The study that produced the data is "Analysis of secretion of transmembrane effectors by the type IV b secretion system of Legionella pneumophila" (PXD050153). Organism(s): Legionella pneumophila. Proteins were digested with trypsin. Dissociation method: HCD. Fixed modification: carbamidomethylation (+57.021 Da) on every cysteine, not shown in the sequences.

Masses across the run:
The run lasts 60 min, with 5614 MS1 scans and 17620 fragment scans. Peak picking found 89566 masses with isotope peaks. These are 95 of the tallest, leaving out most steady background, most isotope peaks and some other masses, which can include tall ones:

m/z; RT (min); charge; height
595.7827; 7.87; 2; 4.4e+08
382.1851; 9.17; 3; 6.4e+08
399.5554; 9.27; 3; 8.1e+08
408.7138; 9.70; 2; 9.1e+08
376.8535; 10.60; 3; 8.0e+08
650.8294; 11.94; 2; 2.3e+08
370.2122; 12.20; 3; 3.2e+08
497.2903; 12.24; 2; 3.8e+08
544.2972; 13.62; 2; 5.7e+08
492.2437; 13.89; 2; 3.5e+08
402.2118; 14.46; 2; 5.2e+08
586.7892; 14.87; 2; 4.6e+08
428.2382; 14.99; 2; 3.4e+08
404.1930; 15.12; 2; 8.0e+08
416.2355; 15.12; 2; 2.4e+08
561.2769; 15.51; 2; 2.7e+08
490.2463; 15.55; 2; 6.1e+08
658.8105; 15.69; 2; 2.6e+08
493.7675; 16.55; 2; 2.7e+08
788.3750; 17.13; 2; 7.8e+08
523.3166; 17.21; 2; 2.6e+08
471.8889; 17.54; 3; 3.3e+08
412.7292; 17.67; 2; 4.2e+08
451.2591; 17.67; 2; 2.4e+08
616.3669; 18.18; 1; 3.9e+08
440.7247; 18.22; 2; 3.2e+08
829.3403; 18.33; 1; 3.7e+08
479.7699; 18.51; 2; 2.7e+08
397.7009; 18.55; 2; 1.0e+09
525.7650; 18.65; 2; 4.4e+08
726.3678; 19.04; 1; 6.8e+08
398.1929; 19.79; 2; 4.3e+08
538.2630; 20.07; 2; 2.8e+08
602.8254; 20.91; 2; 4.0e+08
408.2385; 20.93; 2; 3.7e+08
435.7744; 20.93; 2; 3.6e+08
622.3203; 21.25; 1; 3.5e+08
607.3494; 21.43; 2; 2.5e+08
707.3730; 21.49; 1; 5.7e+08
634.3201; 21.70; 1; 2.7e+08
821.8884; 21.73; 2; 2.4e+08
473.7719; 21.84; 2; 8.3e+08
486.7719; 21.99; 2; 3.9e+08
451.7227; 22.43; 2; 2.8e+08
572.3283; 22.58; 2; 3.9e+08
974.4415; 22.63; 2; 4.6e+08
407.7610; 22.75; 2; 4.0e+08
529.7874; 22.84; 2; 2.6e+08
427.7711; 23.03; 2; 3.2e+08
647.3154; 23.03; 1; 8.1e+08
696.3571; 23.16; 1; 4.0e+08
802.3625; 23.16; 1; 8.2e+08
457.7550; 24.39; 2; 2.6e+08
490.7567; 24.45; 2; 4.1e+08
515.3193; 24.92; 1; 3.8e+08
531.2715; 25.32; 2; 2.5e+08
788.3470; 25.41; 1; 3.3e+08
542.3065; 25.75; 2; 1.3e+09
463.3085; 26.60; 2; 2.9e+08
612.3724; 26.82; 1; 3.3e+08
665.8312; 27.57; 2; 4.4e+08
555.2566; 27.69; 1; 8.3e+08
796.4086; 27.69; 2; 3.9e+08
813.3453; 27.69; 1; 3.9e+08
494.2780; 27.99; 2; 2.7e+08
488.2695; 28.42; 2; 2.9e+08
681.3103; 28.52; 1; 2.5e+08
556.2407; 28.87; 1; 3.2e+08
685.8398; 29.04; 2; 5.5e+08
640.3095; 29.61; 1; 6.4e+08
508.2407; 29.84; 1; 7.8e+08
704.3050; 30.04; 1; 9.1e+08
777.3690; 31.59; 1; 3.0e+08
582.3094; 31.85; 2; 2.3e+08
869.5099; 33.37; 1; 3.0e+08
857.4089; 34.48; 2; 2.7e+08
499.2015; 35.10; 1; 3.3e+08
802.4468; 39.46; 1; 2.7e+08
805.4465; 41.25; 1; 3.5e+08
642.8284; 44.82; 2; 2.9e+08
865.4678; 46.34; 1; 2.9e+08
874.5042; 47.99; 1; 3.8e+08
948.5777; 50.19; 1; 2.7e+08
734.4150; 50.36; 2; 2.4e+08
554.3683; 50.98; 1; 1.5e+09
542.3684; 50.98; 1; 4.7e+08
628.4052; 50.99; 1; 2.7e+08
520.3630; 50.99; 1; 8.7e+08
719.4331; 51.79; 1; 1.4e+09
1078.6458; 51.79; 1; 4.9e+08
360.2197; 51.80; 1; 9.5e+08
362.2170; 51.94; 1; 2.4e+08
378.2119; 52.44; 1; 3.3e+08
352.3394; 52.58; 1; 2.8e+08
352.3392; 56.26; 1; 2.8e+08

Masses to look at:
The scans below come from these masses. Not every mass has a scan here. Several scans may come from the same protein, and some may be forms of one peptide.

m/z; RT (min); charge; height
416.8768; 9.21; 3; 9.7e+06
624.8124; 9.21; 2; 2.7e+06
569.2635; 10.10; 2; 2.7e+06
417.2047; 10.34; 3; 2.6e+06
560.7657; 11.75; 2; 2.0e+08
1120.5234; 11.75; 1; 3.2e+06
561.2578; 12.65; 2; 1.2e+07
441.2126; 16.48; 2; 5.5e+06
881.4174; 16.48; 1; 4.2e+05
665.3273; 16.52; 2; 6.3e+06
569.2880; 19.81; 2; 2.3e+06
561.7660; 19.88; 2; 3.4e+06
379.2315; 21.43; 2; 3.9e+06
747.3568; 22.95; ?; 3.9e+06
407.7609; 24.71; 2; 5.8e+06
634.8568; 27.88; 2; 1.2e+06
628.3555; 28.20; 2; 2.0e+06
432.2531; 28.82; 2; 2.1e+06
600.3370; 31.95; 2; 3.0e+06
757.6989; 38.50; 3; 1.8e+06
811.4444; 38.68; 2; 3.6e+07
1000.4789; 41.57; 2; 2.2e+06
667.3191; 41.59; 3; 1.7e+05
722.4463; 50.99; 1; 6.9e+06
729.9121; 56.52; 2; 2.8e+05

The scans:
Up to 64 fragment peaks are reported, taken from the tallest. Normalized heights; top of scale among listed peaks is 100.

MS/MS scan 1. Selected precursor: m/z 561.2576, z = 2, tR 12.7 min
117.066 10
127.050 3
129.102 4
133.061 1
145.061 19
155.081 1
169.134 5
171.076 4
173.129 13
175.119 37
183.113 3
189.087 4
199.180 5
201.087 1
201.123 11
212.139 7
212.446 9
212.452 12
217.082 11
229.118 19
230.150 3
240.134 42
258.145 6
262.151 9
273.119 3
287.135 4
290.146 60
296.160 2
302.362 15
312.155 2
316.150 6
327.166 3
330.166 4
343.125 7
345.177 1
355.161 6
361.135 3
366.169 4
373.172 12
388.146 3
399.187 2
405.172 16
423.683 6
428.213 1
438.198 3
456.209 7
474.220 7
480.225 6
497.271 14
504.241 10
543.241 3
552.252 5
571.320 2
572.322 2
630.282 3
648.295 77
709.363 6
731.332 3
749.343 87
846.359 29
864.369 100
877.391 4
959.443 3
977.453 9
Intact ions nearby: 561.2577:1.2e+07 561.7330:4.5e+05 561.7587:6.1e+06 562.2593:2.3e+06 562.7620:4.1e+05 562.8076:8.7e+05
Ranking: {"GSLDTSGVN[Deamidated]DR": "very strong, 99%"}
Interpreted peaks: {"117.07": "a2", "127.05": "b2-H2O", "145.06": "b2", "171.08": "internal-TS-H2O", "173.13": "internal-SL-CO", "175.12": "y1", "183.11": "internal-SL-H2O", "189.09": "internal-TS", "201.12": "internal-SL", "217.08": "internal-DT", "229.12": "internal-LD", "230.15": "a3", "240.13": "b3-H2O", "258.15": "b3", "273.12": "y2-NH3", "290.15": "y2", "312.16": "internal-LDT-H2O", "316.15": "internal-SLD", "330.17": "internal-LDT", "345.18": "a4", "355.16": "b4-H2O", "361.14": "internal-DTSG", "366.17": "y7-H2O²⁺", "373.17": "b4", "388.15": "y3-NH3", "405.17": "y3", "423.68": "y8-H2O²⁺", "456.21": "b5-H2O", "474.22": "b5", "480.23": "y9-H2O²⁺", "504.24": "y4", "543.24": "b6-H2O", "552.25": "p-H2O²⁺", "630.28": "y6-H2O", "648.30": "y6", "731.33": "y7-H2O", "749.34": "y7", "846.36": "y8-H2O", "864.37": "y8", "959.44": "y9-H2O", "977.45": "y9"}

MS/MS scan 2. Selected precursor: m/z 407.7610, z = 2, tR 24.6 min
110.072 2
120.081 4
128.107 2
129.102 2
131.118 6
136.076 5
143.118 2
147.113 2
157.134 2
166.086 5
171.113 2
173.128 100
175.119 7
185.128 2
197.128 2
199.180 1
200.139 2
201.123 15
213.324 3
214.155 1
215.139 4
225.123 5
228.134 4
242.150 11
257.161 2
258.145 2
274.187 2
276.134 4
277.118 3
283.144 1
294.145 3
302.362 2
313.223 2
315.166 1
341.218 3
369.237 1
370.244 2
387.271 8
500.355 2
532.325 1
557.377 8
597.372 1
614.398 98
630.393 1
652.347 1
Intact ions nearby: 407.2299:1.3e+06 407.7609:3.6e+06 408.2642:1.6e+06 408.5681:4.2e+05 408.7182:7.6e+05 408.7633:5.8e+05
Ranking: {"SLGGIIVR": "very strong, 99%"}
Interpreted peaks: {"143.12": "internal-LG-CO", "171.11": "internal-LG", "173.13": "a2", "175.12": "y1", "201.12": "b2", "228.13": "internal-LGG", "257.16": "y2-NH3", "258.15": "b3", "274.19": "y2", "315.17": "b4", "341.22": "internal-LGGI", "370.24": "y3-NH3", "387.27": "y3", "500.36": "y4", "557.38": "y5", "597.37": "y6-NH3", "614.40": "y6"}

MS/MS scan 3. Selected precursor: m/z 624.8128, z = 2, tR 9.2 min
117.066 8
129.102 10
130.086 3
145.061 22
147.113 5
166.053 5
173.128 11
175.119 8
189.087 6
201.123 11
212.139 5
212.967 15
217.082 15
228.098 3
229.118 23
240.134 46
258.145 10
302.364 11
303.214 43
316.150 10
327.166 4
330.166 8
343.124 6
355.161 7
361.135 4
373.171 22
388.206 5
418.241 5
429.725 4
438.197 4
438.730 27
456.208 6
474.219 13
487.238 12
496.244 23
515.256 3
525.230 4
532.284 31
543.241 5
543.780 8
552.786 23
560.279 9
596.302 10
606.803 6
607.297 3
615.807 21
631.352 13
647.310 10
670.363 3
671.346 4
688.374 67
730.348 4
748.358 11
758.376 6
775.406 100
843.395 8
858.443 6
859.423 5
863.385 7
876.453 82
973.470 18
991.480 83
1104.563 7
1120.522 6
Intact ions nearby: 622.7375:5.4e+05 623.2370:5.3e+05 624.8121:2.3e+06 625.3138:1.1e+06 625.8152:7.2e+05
Compared with scan 1, the neutral mass is about 127.11 Da heavier. Recurring here: scan 1's b2, b3, b4 and b5. Moved by the same mass: that scan's y3 to 532.28 (y4 here), y4 to 631.35 (y5 here), y6 to 775.41 (y7 here), y7 to 876.45 (y8 here), y8 to 991.48 (y9 here).
Ranking: {"GSLDTSGVNDRK": "very strong, 99%"}
Interpreted peaks: {"117.07": "a2", "129.10": "y1-H2O", "130.09": "y1-NH3", "145.06": "b2", "147.11": "y1", "173.13": "internal-SL-CO", "189.09": "internal-TS", "201.12": "internal-SL", "217.08": "internal-DT", "229.12": "internal-LD", "240.13": "b3-H2O", "258.15": "b3", "303.21": "y2", "316.15": "internal-SLD", "330.17": "internal-LDT", "355.16": "b4-H2O", "361.14": "internal-DTSG", "373.17": "b4", "388.21": "y7²⁺", "418.24": "y3", "429.73": "y8-H2O²⁺", "438.73": "y8²⁺", "456.21": "b5-H2O", "474.22": "b5", "487.24": "y9-H2O²⁺", "496.24": "y9²⁺", "515.26": "y4-NH3", "532.28": "y4", "543.24": "b6-H2O", "543.78": "y10-H2O²⁺", "552.79": "y10²⁺", "596.30": "y11²⁺", "615.81": "p-H2O²⁺", "631.35": "y5", "670.36": "y6-H2O", "671.35": "y6-NH3", "688.37": "y6", "758.38": "y7-NH3", "775.41": "y7", "858.44": "y8-H2O", "859.42": "y8-NH3", "876.45": "y8", "973.47": "y9-H2O", "991.48": "y9", "1104.56": "y10"}

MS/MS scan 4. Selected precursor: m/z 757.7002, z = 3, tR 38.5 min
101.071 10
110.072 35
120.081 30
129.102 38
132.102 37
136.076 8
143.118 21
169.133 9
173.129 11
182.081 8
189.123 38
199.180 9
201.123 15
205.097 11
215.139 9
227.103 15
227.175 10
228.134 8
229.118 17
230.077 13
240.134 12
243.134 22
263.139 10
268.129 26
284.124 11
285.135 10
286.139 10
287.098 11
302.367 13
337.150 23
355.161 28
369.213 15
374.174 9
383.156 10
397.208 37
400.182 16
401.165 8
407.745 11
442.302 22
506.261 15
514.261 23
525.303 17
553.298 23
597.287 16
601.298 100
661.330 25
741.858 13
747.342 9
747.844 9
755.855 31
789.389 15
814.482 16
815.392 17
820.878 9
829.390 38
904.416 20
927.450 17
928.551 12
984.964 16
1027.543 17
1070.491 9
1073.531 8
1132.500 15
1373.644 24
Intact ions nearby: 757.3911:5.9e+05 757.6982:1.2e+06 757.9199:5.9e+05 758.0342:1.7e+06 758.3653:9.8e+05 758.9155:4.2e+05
Ranking: {"DRELFQDNNLQHFPVDNGL": "very strong, 99%"}
Interpreted peaks: {"101.07": "Imm-Q", "110.07": "Imm-H", "120.08": "Imm-F", "132.10": "y1", "189.12": "y2", "286.14": "y3-NH3", "287.10": "internal-DNG", "400.18": "y4-H2O", "401.17": "y4-NH3", "514.26": "b4", "597.29": "y6-NH3", "661.33": "b5", "741.86": "y13²⁺", "747.34": "b12-NH3²⁺", "747.84": "b12-NH3²⁺ isotope", "755.86": "b12²⁺", "789.39": "b6", "820.88": "b13-NH3²⁺", "829.39": "b13²⁺", "904.42": "b7", "927.45": "b15²⁺", "984.96": "b16²⁺", "1070.49": "b18²⁺", "1132.50": "b9", "1373.64": "b11"}

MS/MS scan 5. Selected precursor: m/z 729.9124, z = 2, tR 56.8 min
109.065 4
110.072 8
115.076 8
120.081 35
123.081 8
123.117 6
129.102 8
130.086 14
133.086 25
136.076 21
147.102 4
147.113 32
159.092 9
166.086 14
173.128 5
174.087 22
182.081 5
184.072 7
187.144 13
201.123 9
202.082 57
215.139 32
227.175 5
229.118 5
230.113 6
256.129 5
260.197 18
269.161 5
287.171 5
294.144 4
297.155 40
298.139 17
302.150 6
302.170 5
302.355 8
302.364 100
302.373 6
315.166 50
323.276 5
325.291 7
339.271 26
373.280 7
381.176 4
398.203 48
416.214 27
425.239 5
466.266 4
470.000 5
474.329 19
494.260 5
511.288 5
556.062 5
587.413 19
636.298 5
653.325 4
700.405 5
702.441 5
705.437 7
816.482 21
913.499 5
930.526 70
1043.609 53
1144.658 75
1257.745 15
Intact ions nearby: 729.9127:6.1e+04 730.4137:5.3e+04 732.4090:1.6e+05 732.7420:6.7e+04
Ranking: {"NSLTINNDITLLK": "very strong, 99%"}
Interpreted peaks: {"129.10": "y1-H2O", "130.09": "y1-NH3", "147.11": "y1", "173.13": "internal-SL-CO", "174.09": "a2", "184.07": "b2-H2O", "187.14": "internal-LT-CO", "201.12": "internal-SL", "202.08": "b2", "215.14": "internal-LT", "227.18": "internal-LL", "229.12": "internal-DI", "260.20": "y2", "287.17": "a3", "297.16": "b3-H2O", "298.14": "b3-NH3", "302.17": "internal-SLT", "315.17": "b3", "373.28": "y3", "398.20": "b4-H2O", "416.21": "b4", "474.33": "y4", "511.29": "b5-H2O", "587.41": "y5", "702.44": "y6", "816.48": "y7", "913.50": "y8-NH3", "930.53": "y8", "1043.61": "y9", "1144.66": "y10", "1257.75": "y11"}

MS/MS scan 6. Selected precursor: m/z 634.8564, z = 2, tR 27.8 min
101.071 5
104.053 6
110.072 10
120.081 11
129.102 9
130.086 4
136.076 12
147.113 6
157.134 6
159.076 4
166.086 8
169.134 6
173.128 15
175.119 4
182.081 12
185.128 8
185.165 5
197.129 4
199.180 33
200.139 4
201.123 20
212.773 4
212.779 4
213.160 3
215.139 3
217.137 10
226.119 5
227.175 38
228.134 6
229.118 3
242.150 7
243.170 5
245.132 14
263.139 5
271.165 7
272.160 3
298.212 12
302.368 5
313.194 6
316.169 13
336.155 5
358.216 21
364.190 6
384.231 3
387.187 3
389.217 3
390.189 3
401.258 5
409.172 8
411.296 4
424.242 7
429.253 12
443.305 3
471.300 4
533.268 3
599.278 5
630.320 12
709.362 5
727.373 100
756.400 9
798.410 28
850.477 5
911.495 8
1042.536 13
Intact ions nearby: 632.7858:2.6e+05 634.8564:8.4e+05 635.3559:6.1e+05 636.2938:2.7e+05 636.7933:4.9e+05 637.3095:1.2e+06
Ranking: {"LIMLAPPNQGSK": "very strong, 99%"}
Interpreted peaks: {"101.07": "Imm-Q", "104.05": "Imm-M", "129.10": "y1-H2O", "130.09": "y1-NH3", "147.11": "y1", "157.13": "internal-LA-CO", "185.13": "internal-LA", "199.18": "a2", "217.14": "internal-IM-CO", "227.18": "b2", "245.13": "internal-IM", "316.17": "internal-MLA", "358.22": "b3", "364.19": "y7²⁺", "429.25": "internal-IMLA", "443.31": "a4", "471.30": "b4", "533.27": "y5", "630.32": "y6", "709.36": "y7-H2O", "727.37": "y7", "798.41": "y8", "911.50": "y9", "1042.54": "y10"}

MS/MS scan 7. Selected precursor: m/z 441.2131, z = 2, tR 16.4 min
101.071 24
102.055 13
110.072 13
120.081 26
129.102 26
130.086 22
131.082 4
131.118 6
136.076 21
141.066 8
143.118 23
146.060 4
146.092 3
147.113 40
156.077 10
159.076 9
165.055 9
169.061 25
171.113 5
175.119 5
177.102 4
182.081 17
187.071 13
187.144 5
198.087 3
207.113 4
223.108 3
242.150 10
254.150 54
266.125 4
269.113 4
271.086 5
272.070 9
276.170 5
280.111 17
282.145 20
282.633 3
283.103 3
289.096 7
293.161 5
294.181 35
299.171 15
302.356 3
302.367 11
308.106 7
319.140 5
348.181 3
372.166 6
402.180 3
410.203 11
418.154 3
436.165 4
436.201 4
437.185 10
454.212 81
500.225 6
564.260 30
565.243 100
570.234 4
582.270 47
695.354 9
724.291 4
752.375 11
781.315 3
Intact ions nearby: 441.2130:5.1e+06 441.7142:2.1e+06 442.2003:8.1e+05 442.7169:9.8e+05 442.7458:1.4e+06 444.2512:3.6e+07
Ranking: {"EGIQCFK": "very strong, 99%"}
Interpreted peaks: {"101.07": "Imm-Q", "102.06": "a1", "120.08": "Imm-F", "129.10": "y1-H2O", "130.09": "y1-NH3", "143.12": "internal-GI-CO", "147.11": "y1", "159.08": "a2", "169.06": "b2-H2O", "171.11": "internal-GI", "187.07": "b2", "242.15": "internal-IQ", "276.17": "y2-H2O", "280.11": "internal-CF-CO", "282.15": "b3-H2O", "289.10": "internal-QC", "294.18": "y2", "299.17": "internal-GIQ", "308.11": "internal-CF", "348.18": "y5²⁺", "402.18": "internal-IQC", "410.20": "b4-H2O", "436.17": "internal-QCF", "436.20": "y3-H2O", "437.19": "y3-NH3", "454.21": "y3", "564.26": "y4-H2O", "565.24": "y4-NH3", "570.23": "b5-H2O", "582.27": "y4", "695.35": "y5", "752.38": "y6"}

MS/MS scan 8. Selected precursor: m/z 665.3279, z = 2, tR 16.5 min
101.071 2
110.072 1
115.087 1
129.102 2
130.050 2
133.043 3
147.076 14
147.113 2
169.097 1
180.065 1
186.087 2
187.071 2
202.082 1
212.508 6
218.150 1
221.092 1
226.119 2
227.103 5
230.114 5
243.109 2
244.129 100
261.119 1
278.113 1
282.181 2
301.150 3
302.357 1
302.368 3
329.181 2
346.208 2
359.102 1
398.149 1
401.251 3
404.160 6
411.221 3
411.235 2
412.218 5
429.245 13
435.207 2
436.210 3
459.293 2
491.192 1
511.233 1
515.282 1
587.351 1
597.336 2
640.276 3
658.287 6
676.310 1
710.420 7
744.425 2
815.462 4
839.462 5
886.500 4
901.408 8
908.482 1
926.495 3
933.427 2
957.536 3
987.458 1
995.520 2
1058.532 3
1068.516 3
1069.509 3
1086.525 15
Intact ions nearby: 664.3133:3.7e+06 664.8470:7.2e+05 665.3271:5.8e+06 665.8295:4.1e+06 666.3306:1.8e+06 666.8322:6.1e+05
Ranking: {"KSNVPALESCPQ": "very strong, 99%"}
Interpreted peaks: {"101.07": "Imm-Q", "130.05": "y1-NH3", "133.04": "Imm-C(cam)", "147.08": "y1", "169.10": "internal-PA", "202.08": "internal-SN", "226.12": "y2-H2O", "227.10": "y2-NH3", "244.13": "y2", "282.18": "internal-PAL", "301.15": "internal-SNV", "401.25": "a4", "404.16": "y3", "411.22": "internal-PALE", "411.24": "b4-H2O", "412.22": "b4-NH3", "429.25": "b4", "491.19": "y4", "597.34": "b6", "658.29": "internal-PALESC", "710.42": "b7", "839.46": "b8", "901.41": "y8", "908.48": "b9-H2O", "926.50": "b9", "1058.53": "a10", "1068.52": "b10-H2O", "1086.53": "b10"}

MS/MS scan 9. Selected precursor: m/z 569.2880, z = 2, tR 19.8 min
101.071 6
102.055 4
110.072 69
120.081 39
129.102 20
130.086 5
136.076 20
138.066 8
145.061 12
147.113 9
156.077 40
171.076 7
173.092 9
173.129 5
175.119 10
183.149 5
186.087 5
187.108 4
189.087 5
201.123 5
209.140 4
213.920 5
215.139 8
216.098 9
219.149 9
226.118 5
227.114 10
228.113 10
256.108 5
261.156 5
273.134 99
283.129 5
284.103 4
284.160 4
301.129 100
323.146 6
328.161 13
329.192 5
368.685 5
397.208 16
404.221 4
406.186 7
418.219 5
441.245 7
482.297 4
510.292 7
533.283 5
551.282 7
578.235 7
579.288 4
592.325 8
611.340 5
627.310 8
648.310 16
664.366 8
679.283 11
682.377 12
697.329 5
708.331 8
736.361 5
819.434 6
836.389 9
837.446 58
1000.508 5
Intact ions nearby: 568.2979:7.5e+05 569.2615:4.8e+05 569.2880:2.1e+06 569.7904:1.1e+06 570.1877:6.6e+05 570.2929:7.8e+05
Ranking: {"HYPLGEITAH": "very strong, 99%"}
Interpreted peaks: {"102.06": "Imm-E", "110.07": "Imm-H", "136.08": "Imm-Y", "138.07": "y1-H2O", "156.08": "y1", "173.09": "internal-TA", "215.14": "internal-IT", "227.11": "y2", "273.13": "a2", "301.13": "b2", "328.16": "y3", "397.21": "internal-PLGE", "441.25": "y4", "510.29": "internal-PLGEI", "611.34": "internal-PLGEIT", "627.31": "y6", "697.33": "b6", "819.43": "y8-H2O", "837.45": "y8", "1000.51": "y9"}

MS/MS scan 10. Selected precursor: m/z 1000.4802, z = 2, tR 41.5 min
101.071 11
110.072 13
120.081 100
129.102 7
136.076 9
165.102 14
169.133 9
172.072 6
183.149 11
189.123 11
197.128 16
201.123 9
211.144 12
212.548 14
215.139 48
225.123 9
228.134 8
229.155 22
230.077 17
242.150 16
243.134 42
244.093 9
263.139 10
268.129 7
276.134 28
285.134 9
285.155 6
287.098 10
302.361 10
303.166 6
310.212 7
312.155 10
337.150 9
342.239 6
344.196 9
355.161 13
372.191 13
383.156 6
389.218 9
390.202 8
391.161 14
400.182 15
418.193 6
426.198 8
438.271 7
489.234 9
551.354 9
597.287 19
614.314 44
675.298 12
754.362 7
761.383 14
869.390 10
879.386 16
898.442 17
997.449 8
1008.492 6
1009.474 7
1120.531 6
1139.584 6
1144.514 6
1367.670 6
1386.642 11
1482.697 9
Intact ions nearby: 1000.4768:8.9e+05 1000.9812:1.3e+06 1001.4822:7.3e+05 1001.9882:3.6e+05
Against scan 4, the neutral mass is about 271.13 Da lighter. Shared peaks include that scan's y2. Shifted by that mass: scan 4's b4 to 243.13 (b2 here), b5 to 390.20 (b3 here).
Ranking: {"ELFQDNNLQHFPVDNGL": "very strong, 99%"}
Interpreted peaks: {"101.07": "Imm-Q", "110.07": "Imm-H", "120.08": "Imm-F", "169.13": "internal-PV-CO", "172.07": "internal-NG", "189.12": "y2", "197.13": "internal-PV", "215.14": "a2", "225.12": "b2-H2O", "228.13": "internal-NL", "230.08": "internal-DN", "242.15": "internal-LQ", "243.13": "b2", "244.09": "internal-QD", "276.13": "internal-FQ", "285.13": "internal-HF", "285.16": "y3-H2O", "287.10": "internal-DNG", "303.17": "y3", "312.16": "internal-PVD", "344.20": "internal-FPV", "372.19": "b3-H2O", "389.22": "internal-LFQ", "390.20": "b3", "391.16": "internal-FQD", "400.18": "y4-H2O", "418.19": "y4", "426.20": "internal-PVDN", "597.29": "y6-NH3", "614.31": "y6", "761.38": "y7", "898.44": "y8", "1008.49": "y9-H2O", "1009.47": "y9-NH3", "1139.58": "y10", "1367.67": "y12", "1386.64": "b11", "1482.70": "y13"}

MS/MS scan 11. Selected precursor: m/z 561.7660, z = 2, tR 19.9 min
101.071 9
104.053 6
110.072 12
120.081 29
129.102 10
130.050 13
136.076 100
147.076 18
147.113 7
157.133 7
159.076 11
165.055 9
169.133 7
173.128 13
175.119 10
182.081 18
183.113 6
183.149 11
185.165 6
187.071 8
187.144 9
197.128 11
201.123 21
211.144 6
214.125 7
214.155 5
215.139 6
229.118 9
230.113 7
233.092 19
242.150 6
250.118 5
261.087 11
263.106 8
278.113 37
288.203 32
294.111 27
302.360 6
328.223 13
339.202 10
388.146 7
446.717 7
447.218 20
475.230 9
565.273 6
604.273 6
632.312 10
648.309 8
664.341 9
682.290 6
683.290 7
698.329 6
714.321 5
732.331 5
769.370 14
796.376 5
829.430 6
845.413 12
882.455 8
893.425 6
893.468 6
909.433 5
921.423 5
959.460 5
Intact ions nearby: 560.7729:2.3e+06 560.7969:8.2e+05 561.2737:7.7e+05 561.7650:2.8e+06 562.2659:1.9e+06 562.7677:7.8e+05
Ranking: {"YNIQEHGVY": "very strong, 99%"}
Interpreted peaks: {"101.07": "Imm-Q", "110.07": "Imm-H", "136.08": "Imm-Y", "182.08": "y1", "250.12": "a2", "261.09": "b2-NH3", "278.11": "b2", "475.23": "y4", "604.27": "y5", "714.32": "y6-H2O", "732.33": "y6", "845.41": "y7", "959.46": "y8"}

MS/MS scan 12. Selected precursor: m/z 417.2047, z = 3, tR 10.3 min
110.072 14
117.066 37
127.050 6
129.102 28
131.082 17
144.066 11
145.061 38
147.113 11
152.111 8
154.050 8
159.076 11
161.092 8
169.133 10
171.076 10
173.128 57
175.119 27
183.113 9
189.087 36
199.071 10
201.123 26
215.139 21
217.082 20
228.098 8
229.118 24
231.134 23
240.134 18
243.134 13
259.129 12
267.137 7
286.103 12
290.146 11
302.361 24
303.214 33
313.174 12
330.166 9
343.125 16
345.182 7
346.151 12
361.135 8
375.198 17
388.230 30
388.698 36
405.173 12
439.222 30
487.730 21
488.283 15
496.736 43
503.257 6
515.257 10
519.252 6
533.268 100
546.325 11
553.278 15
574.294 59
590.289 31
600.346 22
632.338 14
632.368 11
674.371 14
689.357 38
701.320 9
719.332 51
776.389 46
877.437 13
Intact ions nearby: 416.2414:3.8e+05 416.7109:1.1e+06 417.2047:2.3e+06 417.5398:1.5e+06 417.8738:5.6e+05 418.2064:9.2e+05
Relative to scan 3, this peptide measures about 0.98 Da heavier. Shared peaks include scan 3's b2, y1 and y2. Shifted by that mass, divided by the ion's charge: that scan's y4 to 533.27, y5 to 632.34, y6 to 689.36, y7 to 776.39, y7²⁺ to 388.70.
Ranking: {"GSLDTSGVN[Deamidated]DRK": "strong, 95%"}
Interpreted peaks: {"117.07": "a2", "127.05": "b2-H2O", "129.10": "y1-H2O", "145.06": "b2", "147.11": "y1", "152.11": "y2²⁺", "240.13": "b3-H2O", "267.14": "y4²⁺", "303.21": "y2", "330.17": "internal-LDT", "345.18": "y6²⁺", "361.14": "internal-DTSG", "388.70": "y7²⁺", "439.22": "y8²⁺", "487.73": "y9-H2O²⁺", "496.74": "y9²⁺", "515.26": "y4-H2O", "533.27": "y4", "553.28": "y10²⁺", "632.34": "y5", "689.36": "y6", "776.39": "y7", "877.44": "y8"}

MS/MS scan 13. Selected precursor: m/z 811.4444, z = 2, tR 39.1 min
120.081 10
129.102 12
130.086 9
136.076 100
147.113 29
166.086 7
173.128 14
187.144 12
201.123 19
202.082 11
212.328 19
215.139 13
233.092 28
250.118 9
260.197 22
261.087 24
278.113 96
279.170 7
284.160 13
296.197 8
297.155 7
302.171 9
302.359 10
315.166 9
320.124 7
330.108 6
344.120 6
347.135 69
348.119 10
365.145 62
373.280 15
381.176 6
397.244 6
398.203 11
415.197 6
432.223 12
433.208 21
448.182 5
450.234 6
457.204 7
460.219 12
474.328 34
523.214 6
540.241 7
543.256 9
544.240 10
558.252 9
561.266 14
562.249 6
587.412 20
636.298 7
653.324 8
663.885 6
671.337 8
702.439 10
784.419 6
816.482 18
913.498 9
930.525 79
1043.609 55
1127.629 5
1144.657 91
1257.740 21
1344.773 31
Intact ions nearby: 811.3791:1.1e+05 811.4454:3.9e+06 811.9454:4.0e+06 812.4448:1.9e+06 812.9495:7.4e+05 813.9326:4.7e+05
Compared with scan 5, the neutral mass is about 163.06 Da heavier. Recurring here: scan 5's y4, y5, y6, y7, y8, y9, y10 and y11. Moved by the same mass: that scan's b2 to 365.15 (b3 here).
Ranking: {"YNSLTINNDITLLK": "very strong, 99%"}
Interpreted peaks: {"129.10": "y1-H2O", "130.09": "y1-NH3", "136.08": "Imm-Y", "147.11": "y1", "173.13": "internal-SL-CO", "187.14": "internal-LT-CO", "201.12": "internal-SL", "202.08": "internal-NS", "215.14": "internal-LT", "250.12": "a2", "260.20": "y2", "261.09": "b2-NH3", "278.11": "b2", "284.16": "internal-SLT-H2O", "297.16": "internal-NSL-H2O", "302.17": "internal-SLT", "315.17": "internal-NSL", "344.12": "internal-NND", "347.14": "b3-H2O", "348.12": "b3-NH3", "365.15": "b3", "373.28": "y3", "457.20": "internal-INND", "460.22": "b4-H2O", "474.33": "y4", "561.27": "b5-H2O", "562.25": "b5-NH3", "587.41": "y5", "663.89": "y12-H2O²⁺", "702.44": "y6", "816.48": "y7", "913.50": "y8-NH3", "930.53": "y8", "1043.61": "y9", "1127.63": "y10-NH3", "1144.66": "y10", "1257.74": "y11", "1344.77": "y12"}

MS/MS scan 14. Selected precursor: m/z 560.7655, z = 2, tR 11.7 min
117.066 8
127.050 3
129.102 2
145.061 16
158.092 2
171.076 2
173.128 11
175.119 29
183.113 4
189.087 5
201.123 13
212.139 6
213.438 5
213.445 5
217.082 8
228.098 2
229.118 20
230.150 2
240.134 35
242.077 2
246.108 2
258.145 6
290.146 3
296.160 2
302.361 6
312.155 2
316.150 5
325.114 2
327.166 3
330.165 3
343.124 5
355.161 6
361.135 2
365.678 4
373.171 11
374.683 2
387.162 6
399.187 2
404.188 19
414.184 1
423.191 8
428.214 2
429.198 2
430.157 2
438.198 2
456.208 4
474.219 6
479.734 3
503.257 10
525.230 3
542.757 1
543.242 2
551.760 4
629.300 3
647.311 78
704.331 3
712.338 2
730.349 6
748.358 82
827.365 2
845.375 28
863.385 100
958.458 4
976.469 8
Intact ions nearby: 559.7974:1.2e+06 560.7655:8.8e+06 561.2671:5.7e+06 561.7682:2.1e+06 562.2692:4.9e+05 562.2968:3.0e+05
Against scan 1, this peptide measures about 0.98 Da lighter. Shared peaks include scan 1's b2, b3, b4, b5, y1 and y2. Shifted by that mass: scan 1's y3 to 404.19, y4 to 503.26, y6 to 647.31, y7 to 748.36, y8 to 863.39.
Ranking: {"GSLDTSGVNDR": "very strong, 99%"}
Interpreted peaks: {"117.07": "a2", "127.05": "b2-H2O", "145.06": "b2", "158.09": "y1-NH3", "171.08": "internal-TS-H2O", "173.13": "internal-SL-CO", "175.12": "y1", "183.11": "internal-SL-H2O", "189.09": "internal-TS", "201.12": "internal-SL", "217.08": "internal-DT", "228.10": "internal-TSG-H2O", "229.12": "internal-LD", "230.15": "a3", "240.13": "b3-H2O", "246.11": "internal-TSG", "258.15": "b3", "290.15": "y2", "312.16": "internal-LDT-H2O", "316.15": "internal-SLD", "330.17": "internal-LDT", "355.16": "b4-H2O", "361.14": "internal-DTSG", "365.68": "y7-H2O²⁺", "373.17": "b4", "374.68": "y7²⁺", "387.16": "y3-NH3", "404.19": "y3", "423.19": "y8-H2O²⁺", "456.21": "b5-H2O", "474.22": "b5", "479.73": "y9-H2O²⁺", "503.26": "y4", "543.24": "b6-H2O", "551.76": "p-H2O²⁺", "629.30": "y6-H2O", "647.31": "y6", "730.35": "y7-H2O", "748.36": "y7", "845.38": "y8-H2O", "863.39": "y8", "958.46": "y9-H2O", "976.47": "y9"}

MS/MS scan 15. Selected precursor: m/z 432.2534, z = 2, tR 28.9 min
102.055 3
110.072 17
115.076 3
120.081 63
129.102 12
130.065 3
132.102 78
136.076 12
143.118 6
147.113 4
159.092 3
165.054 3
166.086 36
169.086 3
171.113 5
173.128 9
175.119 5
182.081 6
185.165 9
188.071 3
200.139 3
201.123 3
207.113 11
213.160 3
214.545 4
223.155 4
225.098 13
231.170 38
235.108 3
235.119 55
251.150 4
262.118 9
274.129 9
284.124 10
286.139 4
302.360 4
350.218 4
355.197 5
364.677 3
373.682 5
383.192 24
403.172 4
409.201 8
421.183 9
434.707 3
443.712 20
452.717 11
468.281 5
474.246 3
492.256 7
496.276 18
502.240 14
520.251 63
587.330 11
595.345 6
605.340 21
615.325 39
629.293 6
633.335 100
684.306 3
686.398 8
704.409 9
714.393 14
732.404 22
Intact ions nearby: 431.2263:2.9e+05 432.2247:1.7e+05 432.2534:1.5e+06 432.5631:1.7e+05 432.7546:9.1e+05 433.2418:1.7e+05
Ranking: {"HPGEVIVL": "very strong, 98%"}
Interpreted peaks: {"102.06": "Imm-E", "110.07": "Imm-H", "132.10": "y1", "213.16": "y2-H2O", "231.17": "y2", "235.12": "b2", "274.13": "b3-H2O", "284.12": "internal-PGE", "286.14": "internal-GEV", "383.19": "internal-PGEV", "403.17": "b4-H2O", "421.18": "b4", "492.26": "a5", "496.28": "internal-PGEVI", "502.24": "b5-H2O", "520.25": "b5", "595.35": "internal-PGEVIV", "605.34": "a6", "615.33": "b6-H2O", "633.34": "b6", "704.41": "a7", "714.39": "b7-H2O", "732.40": "b7"}

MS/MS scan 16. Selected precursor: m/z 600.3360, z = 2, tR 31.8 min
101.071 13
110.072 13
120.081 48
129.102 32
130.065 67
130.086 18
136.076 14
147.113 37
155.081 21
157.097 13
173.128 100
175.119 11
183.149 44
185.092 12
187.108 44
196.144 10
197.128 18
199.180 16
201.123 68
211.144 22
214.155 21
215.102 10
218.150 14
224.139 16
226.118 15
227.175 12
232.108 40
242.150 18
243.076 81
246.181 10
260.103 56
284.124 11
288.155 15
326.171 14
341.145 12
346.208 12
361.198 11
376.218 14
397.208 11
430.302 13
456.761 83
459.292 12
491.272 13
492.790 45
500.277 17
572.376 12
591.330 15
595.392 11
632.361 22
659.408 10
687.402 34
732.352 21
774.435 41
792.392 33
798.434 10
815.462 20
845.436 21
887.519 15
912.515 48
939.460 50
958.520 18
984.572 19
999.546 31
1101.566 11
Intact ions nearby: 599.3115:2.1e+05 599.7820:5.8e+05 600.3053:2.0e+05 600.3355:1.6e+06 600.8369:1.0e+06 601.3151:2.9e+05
Ranking: {"QLIIDDLANGK": "moderate, 80%"}
Interpreted peaks: {"101.07": "a1", "129.10": "y1-H2O", "130.09": "y1-NH3", "147.11": "y1", "187.11": "y2-NH3", "214.16": "a2", "224.14": "b2-H2O", "242.15": "b2", "591.33": "p-H2O²⁺", "732.35": "y7", "845.44": "y8", "958.52": "y9"}

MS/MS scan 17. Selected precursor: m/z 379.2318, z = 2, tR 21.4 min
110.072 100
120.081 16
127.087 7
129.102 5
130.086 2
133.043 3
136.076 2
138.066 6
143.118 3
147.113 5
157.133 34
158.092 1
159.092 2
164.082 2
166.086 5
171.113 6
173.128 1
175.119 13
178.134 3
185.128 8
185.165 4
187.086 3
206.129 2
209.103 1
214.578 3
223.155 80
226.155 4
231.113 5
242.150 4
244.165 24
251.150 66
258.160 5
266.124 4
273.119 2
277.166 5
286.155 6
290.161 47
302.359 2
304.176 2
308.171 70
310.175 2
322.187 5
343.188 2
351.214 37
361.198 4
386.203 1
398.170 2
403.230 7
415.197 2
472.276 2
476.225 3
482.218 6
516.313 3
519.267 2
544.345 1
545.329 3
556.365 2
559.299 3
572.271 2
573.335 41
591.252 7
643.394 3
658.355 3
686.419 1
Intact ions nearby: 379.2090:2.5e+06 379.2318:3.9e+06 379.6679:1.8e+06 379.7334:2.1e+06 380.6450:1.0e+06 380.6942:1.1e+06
Ranking: {"ALGILDR": "strong, 95%"}
Interpreted peaks: {"157.13": "a2", "158.09": "y1-NH3", "175.12": "y1", "185.13": "b2", "242.15": "b3", "273.12": "y2-NH3", "386.20": "y3-NH3", "403.23": "y3", "516.31": "y4", "573.34": "y5", "686.42": "y6"}

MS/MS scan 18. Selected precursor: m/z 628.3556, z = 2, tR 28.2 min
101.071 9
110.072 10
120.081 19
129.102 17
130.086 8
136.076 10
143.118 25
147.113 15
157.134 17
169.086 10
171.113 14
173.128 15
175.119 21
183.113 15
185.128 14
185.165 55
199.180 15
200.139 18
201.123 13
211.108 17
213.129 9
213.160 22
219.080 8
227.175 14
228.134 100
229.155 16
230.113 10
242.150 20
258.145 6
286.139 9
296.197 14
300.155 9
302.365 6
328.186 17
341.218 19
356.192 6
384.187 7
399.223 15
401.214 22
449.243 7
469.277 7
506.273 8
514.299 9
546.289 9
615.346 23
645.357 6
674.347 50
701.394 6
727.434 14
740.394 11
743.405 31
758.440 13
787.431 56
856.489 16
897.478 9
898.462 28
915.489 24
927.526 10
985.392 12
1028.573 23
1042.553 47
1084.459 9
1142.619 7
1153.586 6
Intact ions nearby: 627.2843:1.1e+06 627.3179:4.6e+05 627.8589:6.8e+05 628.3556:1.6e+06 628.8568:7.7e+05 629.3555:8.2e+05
Ranking: {"LNIQLGNNLEK": "very strong, 99%"}
Interpreted peaks: {"101.07": "Imm-Q", "129.10": "y1-H2O", "130.09": "y1-NH3", "147.11": "y1", "200.14": "a2", "211.11": "b2-NH3", "228.13": "b2", "258.15": "y2-H2O", "341.22": "b3", "356.19": "internal-NIQ", "449.24": "y8-H2O²⁺", "469.28": "b4", "506.27": "y9-NH3²⁺", "674.35": "y6", "787.43": "y7", "897.48": "y8-H2O", "898.46": "y8-NH3", "915.49": "y8", "1028.57": "y9", "1142.62": "y10"}

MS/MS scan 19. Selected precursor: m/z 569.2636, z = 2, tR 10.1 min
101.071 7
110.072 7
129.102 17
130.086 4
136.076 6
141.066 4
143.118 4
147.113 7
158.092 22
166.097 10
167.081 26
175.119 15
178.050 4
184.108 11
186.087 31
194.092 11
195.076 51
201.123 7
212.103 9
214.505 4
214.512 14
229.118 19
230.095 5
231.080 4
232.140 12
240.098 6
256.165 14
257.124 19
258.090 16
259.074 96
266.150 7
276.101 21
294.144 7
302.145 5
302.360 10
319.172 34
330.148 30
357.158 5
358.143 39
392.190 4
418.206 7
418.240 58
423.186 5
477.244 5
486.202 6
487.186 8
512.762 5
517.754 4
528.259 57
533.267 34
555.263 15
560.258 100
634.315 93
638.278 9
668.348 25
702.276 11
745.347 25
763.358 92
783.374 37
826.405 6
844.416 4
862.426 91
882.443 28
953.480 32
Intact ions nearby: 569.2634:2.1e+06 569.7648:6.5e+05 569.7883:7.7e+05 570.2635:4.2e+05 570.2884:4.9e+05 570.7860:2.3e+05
Ranking: {"QM[Oxidation]VETDVSGR": "very strong, 99%"}
Interpreted peaks: {"101.07": "a1", "158.09": "y1-NH3", "175.12": "y1", "201.12": "internal-VE-CO", "212.10": "b2-CH4SO", "229.12": "internal-VE", "232.14": "y2", "258.09": "b2-H2O", "259.07": "b2-NH3", "276.10": "b2", "302.15": "y3-NH3", "319.17": "y3", "357.16": "b3-H2O", "358.14": "b3-NH3", "418.24": "y4", "486.20": "b4-H2O", "487.19": "b4-NH3", "533.27": "y5", "560.26": "p-H2O²⁺", "634.32": "y6", "702.28": "b6-H2O", "745.35": "y7-H2O", "763.36": "y7", "844.42": "y8-H2O", "862.43": "y8"}

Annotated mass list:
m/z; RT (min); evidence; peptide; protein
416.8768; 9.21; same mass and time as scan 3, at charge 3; GSLDTSGVNDRK; rpsL
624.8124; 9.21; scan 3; GSLDTSGVNDRK; rpsL
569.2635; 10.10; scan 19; QM[Oxidation]VETDVSGR; mrdA
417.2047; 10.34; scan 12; GSLDTSGVN[Deamidated]DRK; rpsL
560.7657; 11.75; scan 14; GSLDTSGVNDR; rpsL
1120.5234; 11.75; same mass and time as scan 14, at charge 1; GSLDTSGVNDR; rpsL
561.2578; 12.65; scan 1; GSLDTSGVN[Deamidated]DR; rpsL
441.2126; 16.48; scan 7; EGIQCFK; Sel-1 protein (A0A128KVS3)
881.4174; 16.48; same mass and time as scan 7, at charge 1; EGIQCFK; Sel-1 protein (A0A128KVS3)
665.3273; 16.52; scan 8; KSNVPALESCPQ; rpsL
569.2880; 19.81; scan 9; HYPLGEITAH; mrdA
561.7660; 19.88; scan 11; YNIQEHGVY; Alpha/beta hydrolase (A0AAN5PJF8)
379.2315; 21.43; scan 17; ALGILDR; Sel-1 protein (A0A128KVS3)
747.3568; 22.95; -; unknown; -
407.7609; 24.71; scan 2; SLGGIIVR; Alpha/beta hydrolase (A0AAN5PJF8)
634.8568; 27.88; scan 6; LIMLAPPNQGSK; Alpha/beta hydrolase (A0AAN5PJF8)
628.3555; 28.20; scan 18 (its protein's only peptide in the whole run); LNIQLGNNLEK; gatB (rests on one peptide)
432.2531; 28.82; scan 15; HPGEVIVL; Alpha/beta hydrolase (A0AAN5PJF8)
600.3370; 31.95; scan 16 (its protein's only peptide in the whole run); QLIIDDLANGK (uncertain); glnS, if the peptide is right (rests on one peptide)
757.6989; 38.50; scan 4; DRELFQDNNLQHFPVDNGL; Sel-1 protein (A0A128KVS3)
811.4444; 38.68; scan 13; YNSLTINNDITLLK; Chymotrypsinogen A (P00766) of Bos taurus, a contaminant
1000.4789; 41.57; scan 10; ELFQDNNLQHFPVDNGL; Sel-1 protein (A0A128KVS3)
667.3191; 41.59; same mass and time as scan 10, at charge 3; ELFQDNNLQHFPVDNGL; Sel-1 protein (A0A128KVS3)
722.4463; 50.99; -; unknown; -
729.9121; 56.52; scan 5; NSLTINNDITLLK; Chymotrypsinogen A (P00766) of Bos taurus, a contaminant

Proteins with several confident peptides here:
- Scans 1, 3, 8, 12 and 14: 3 peptides of Small ribosomal subunit protein uS12 (rpsL, Q5ZYP8). These scans cover residues 18-29 and 100-111 of its 126 residues.
- Scans 2, 6, 11 and 15: 4 peptides of Alpha/beta hydrolase (JBJ86_12175, A0AAN5PJF8). These scans cover residues 52-59, 94-102, 125-132 and 149-160 of its 254 residues.
- Scans 4, 7, 10 and 17: 4 peptides of Sel-1 protein (JBK99_10110, A0A128KVS3). These scans cover residues 29-35, 96-102 and 107-125 of its 125 residues.
- Scans 5 and 13: 2 peptides of Chymotrypsinogen A (P00766, Bos taurus), a common contaminant. These scans cover residues 94-107 of its 245 residues.
- Scans 9 and 19: 2 peptides of Peptidoglycan D,D-transpeptidase MrdA (mrdA, A0A2S6EZ82). These scans cover residues 175-184 and 231-240 of its 626 residues.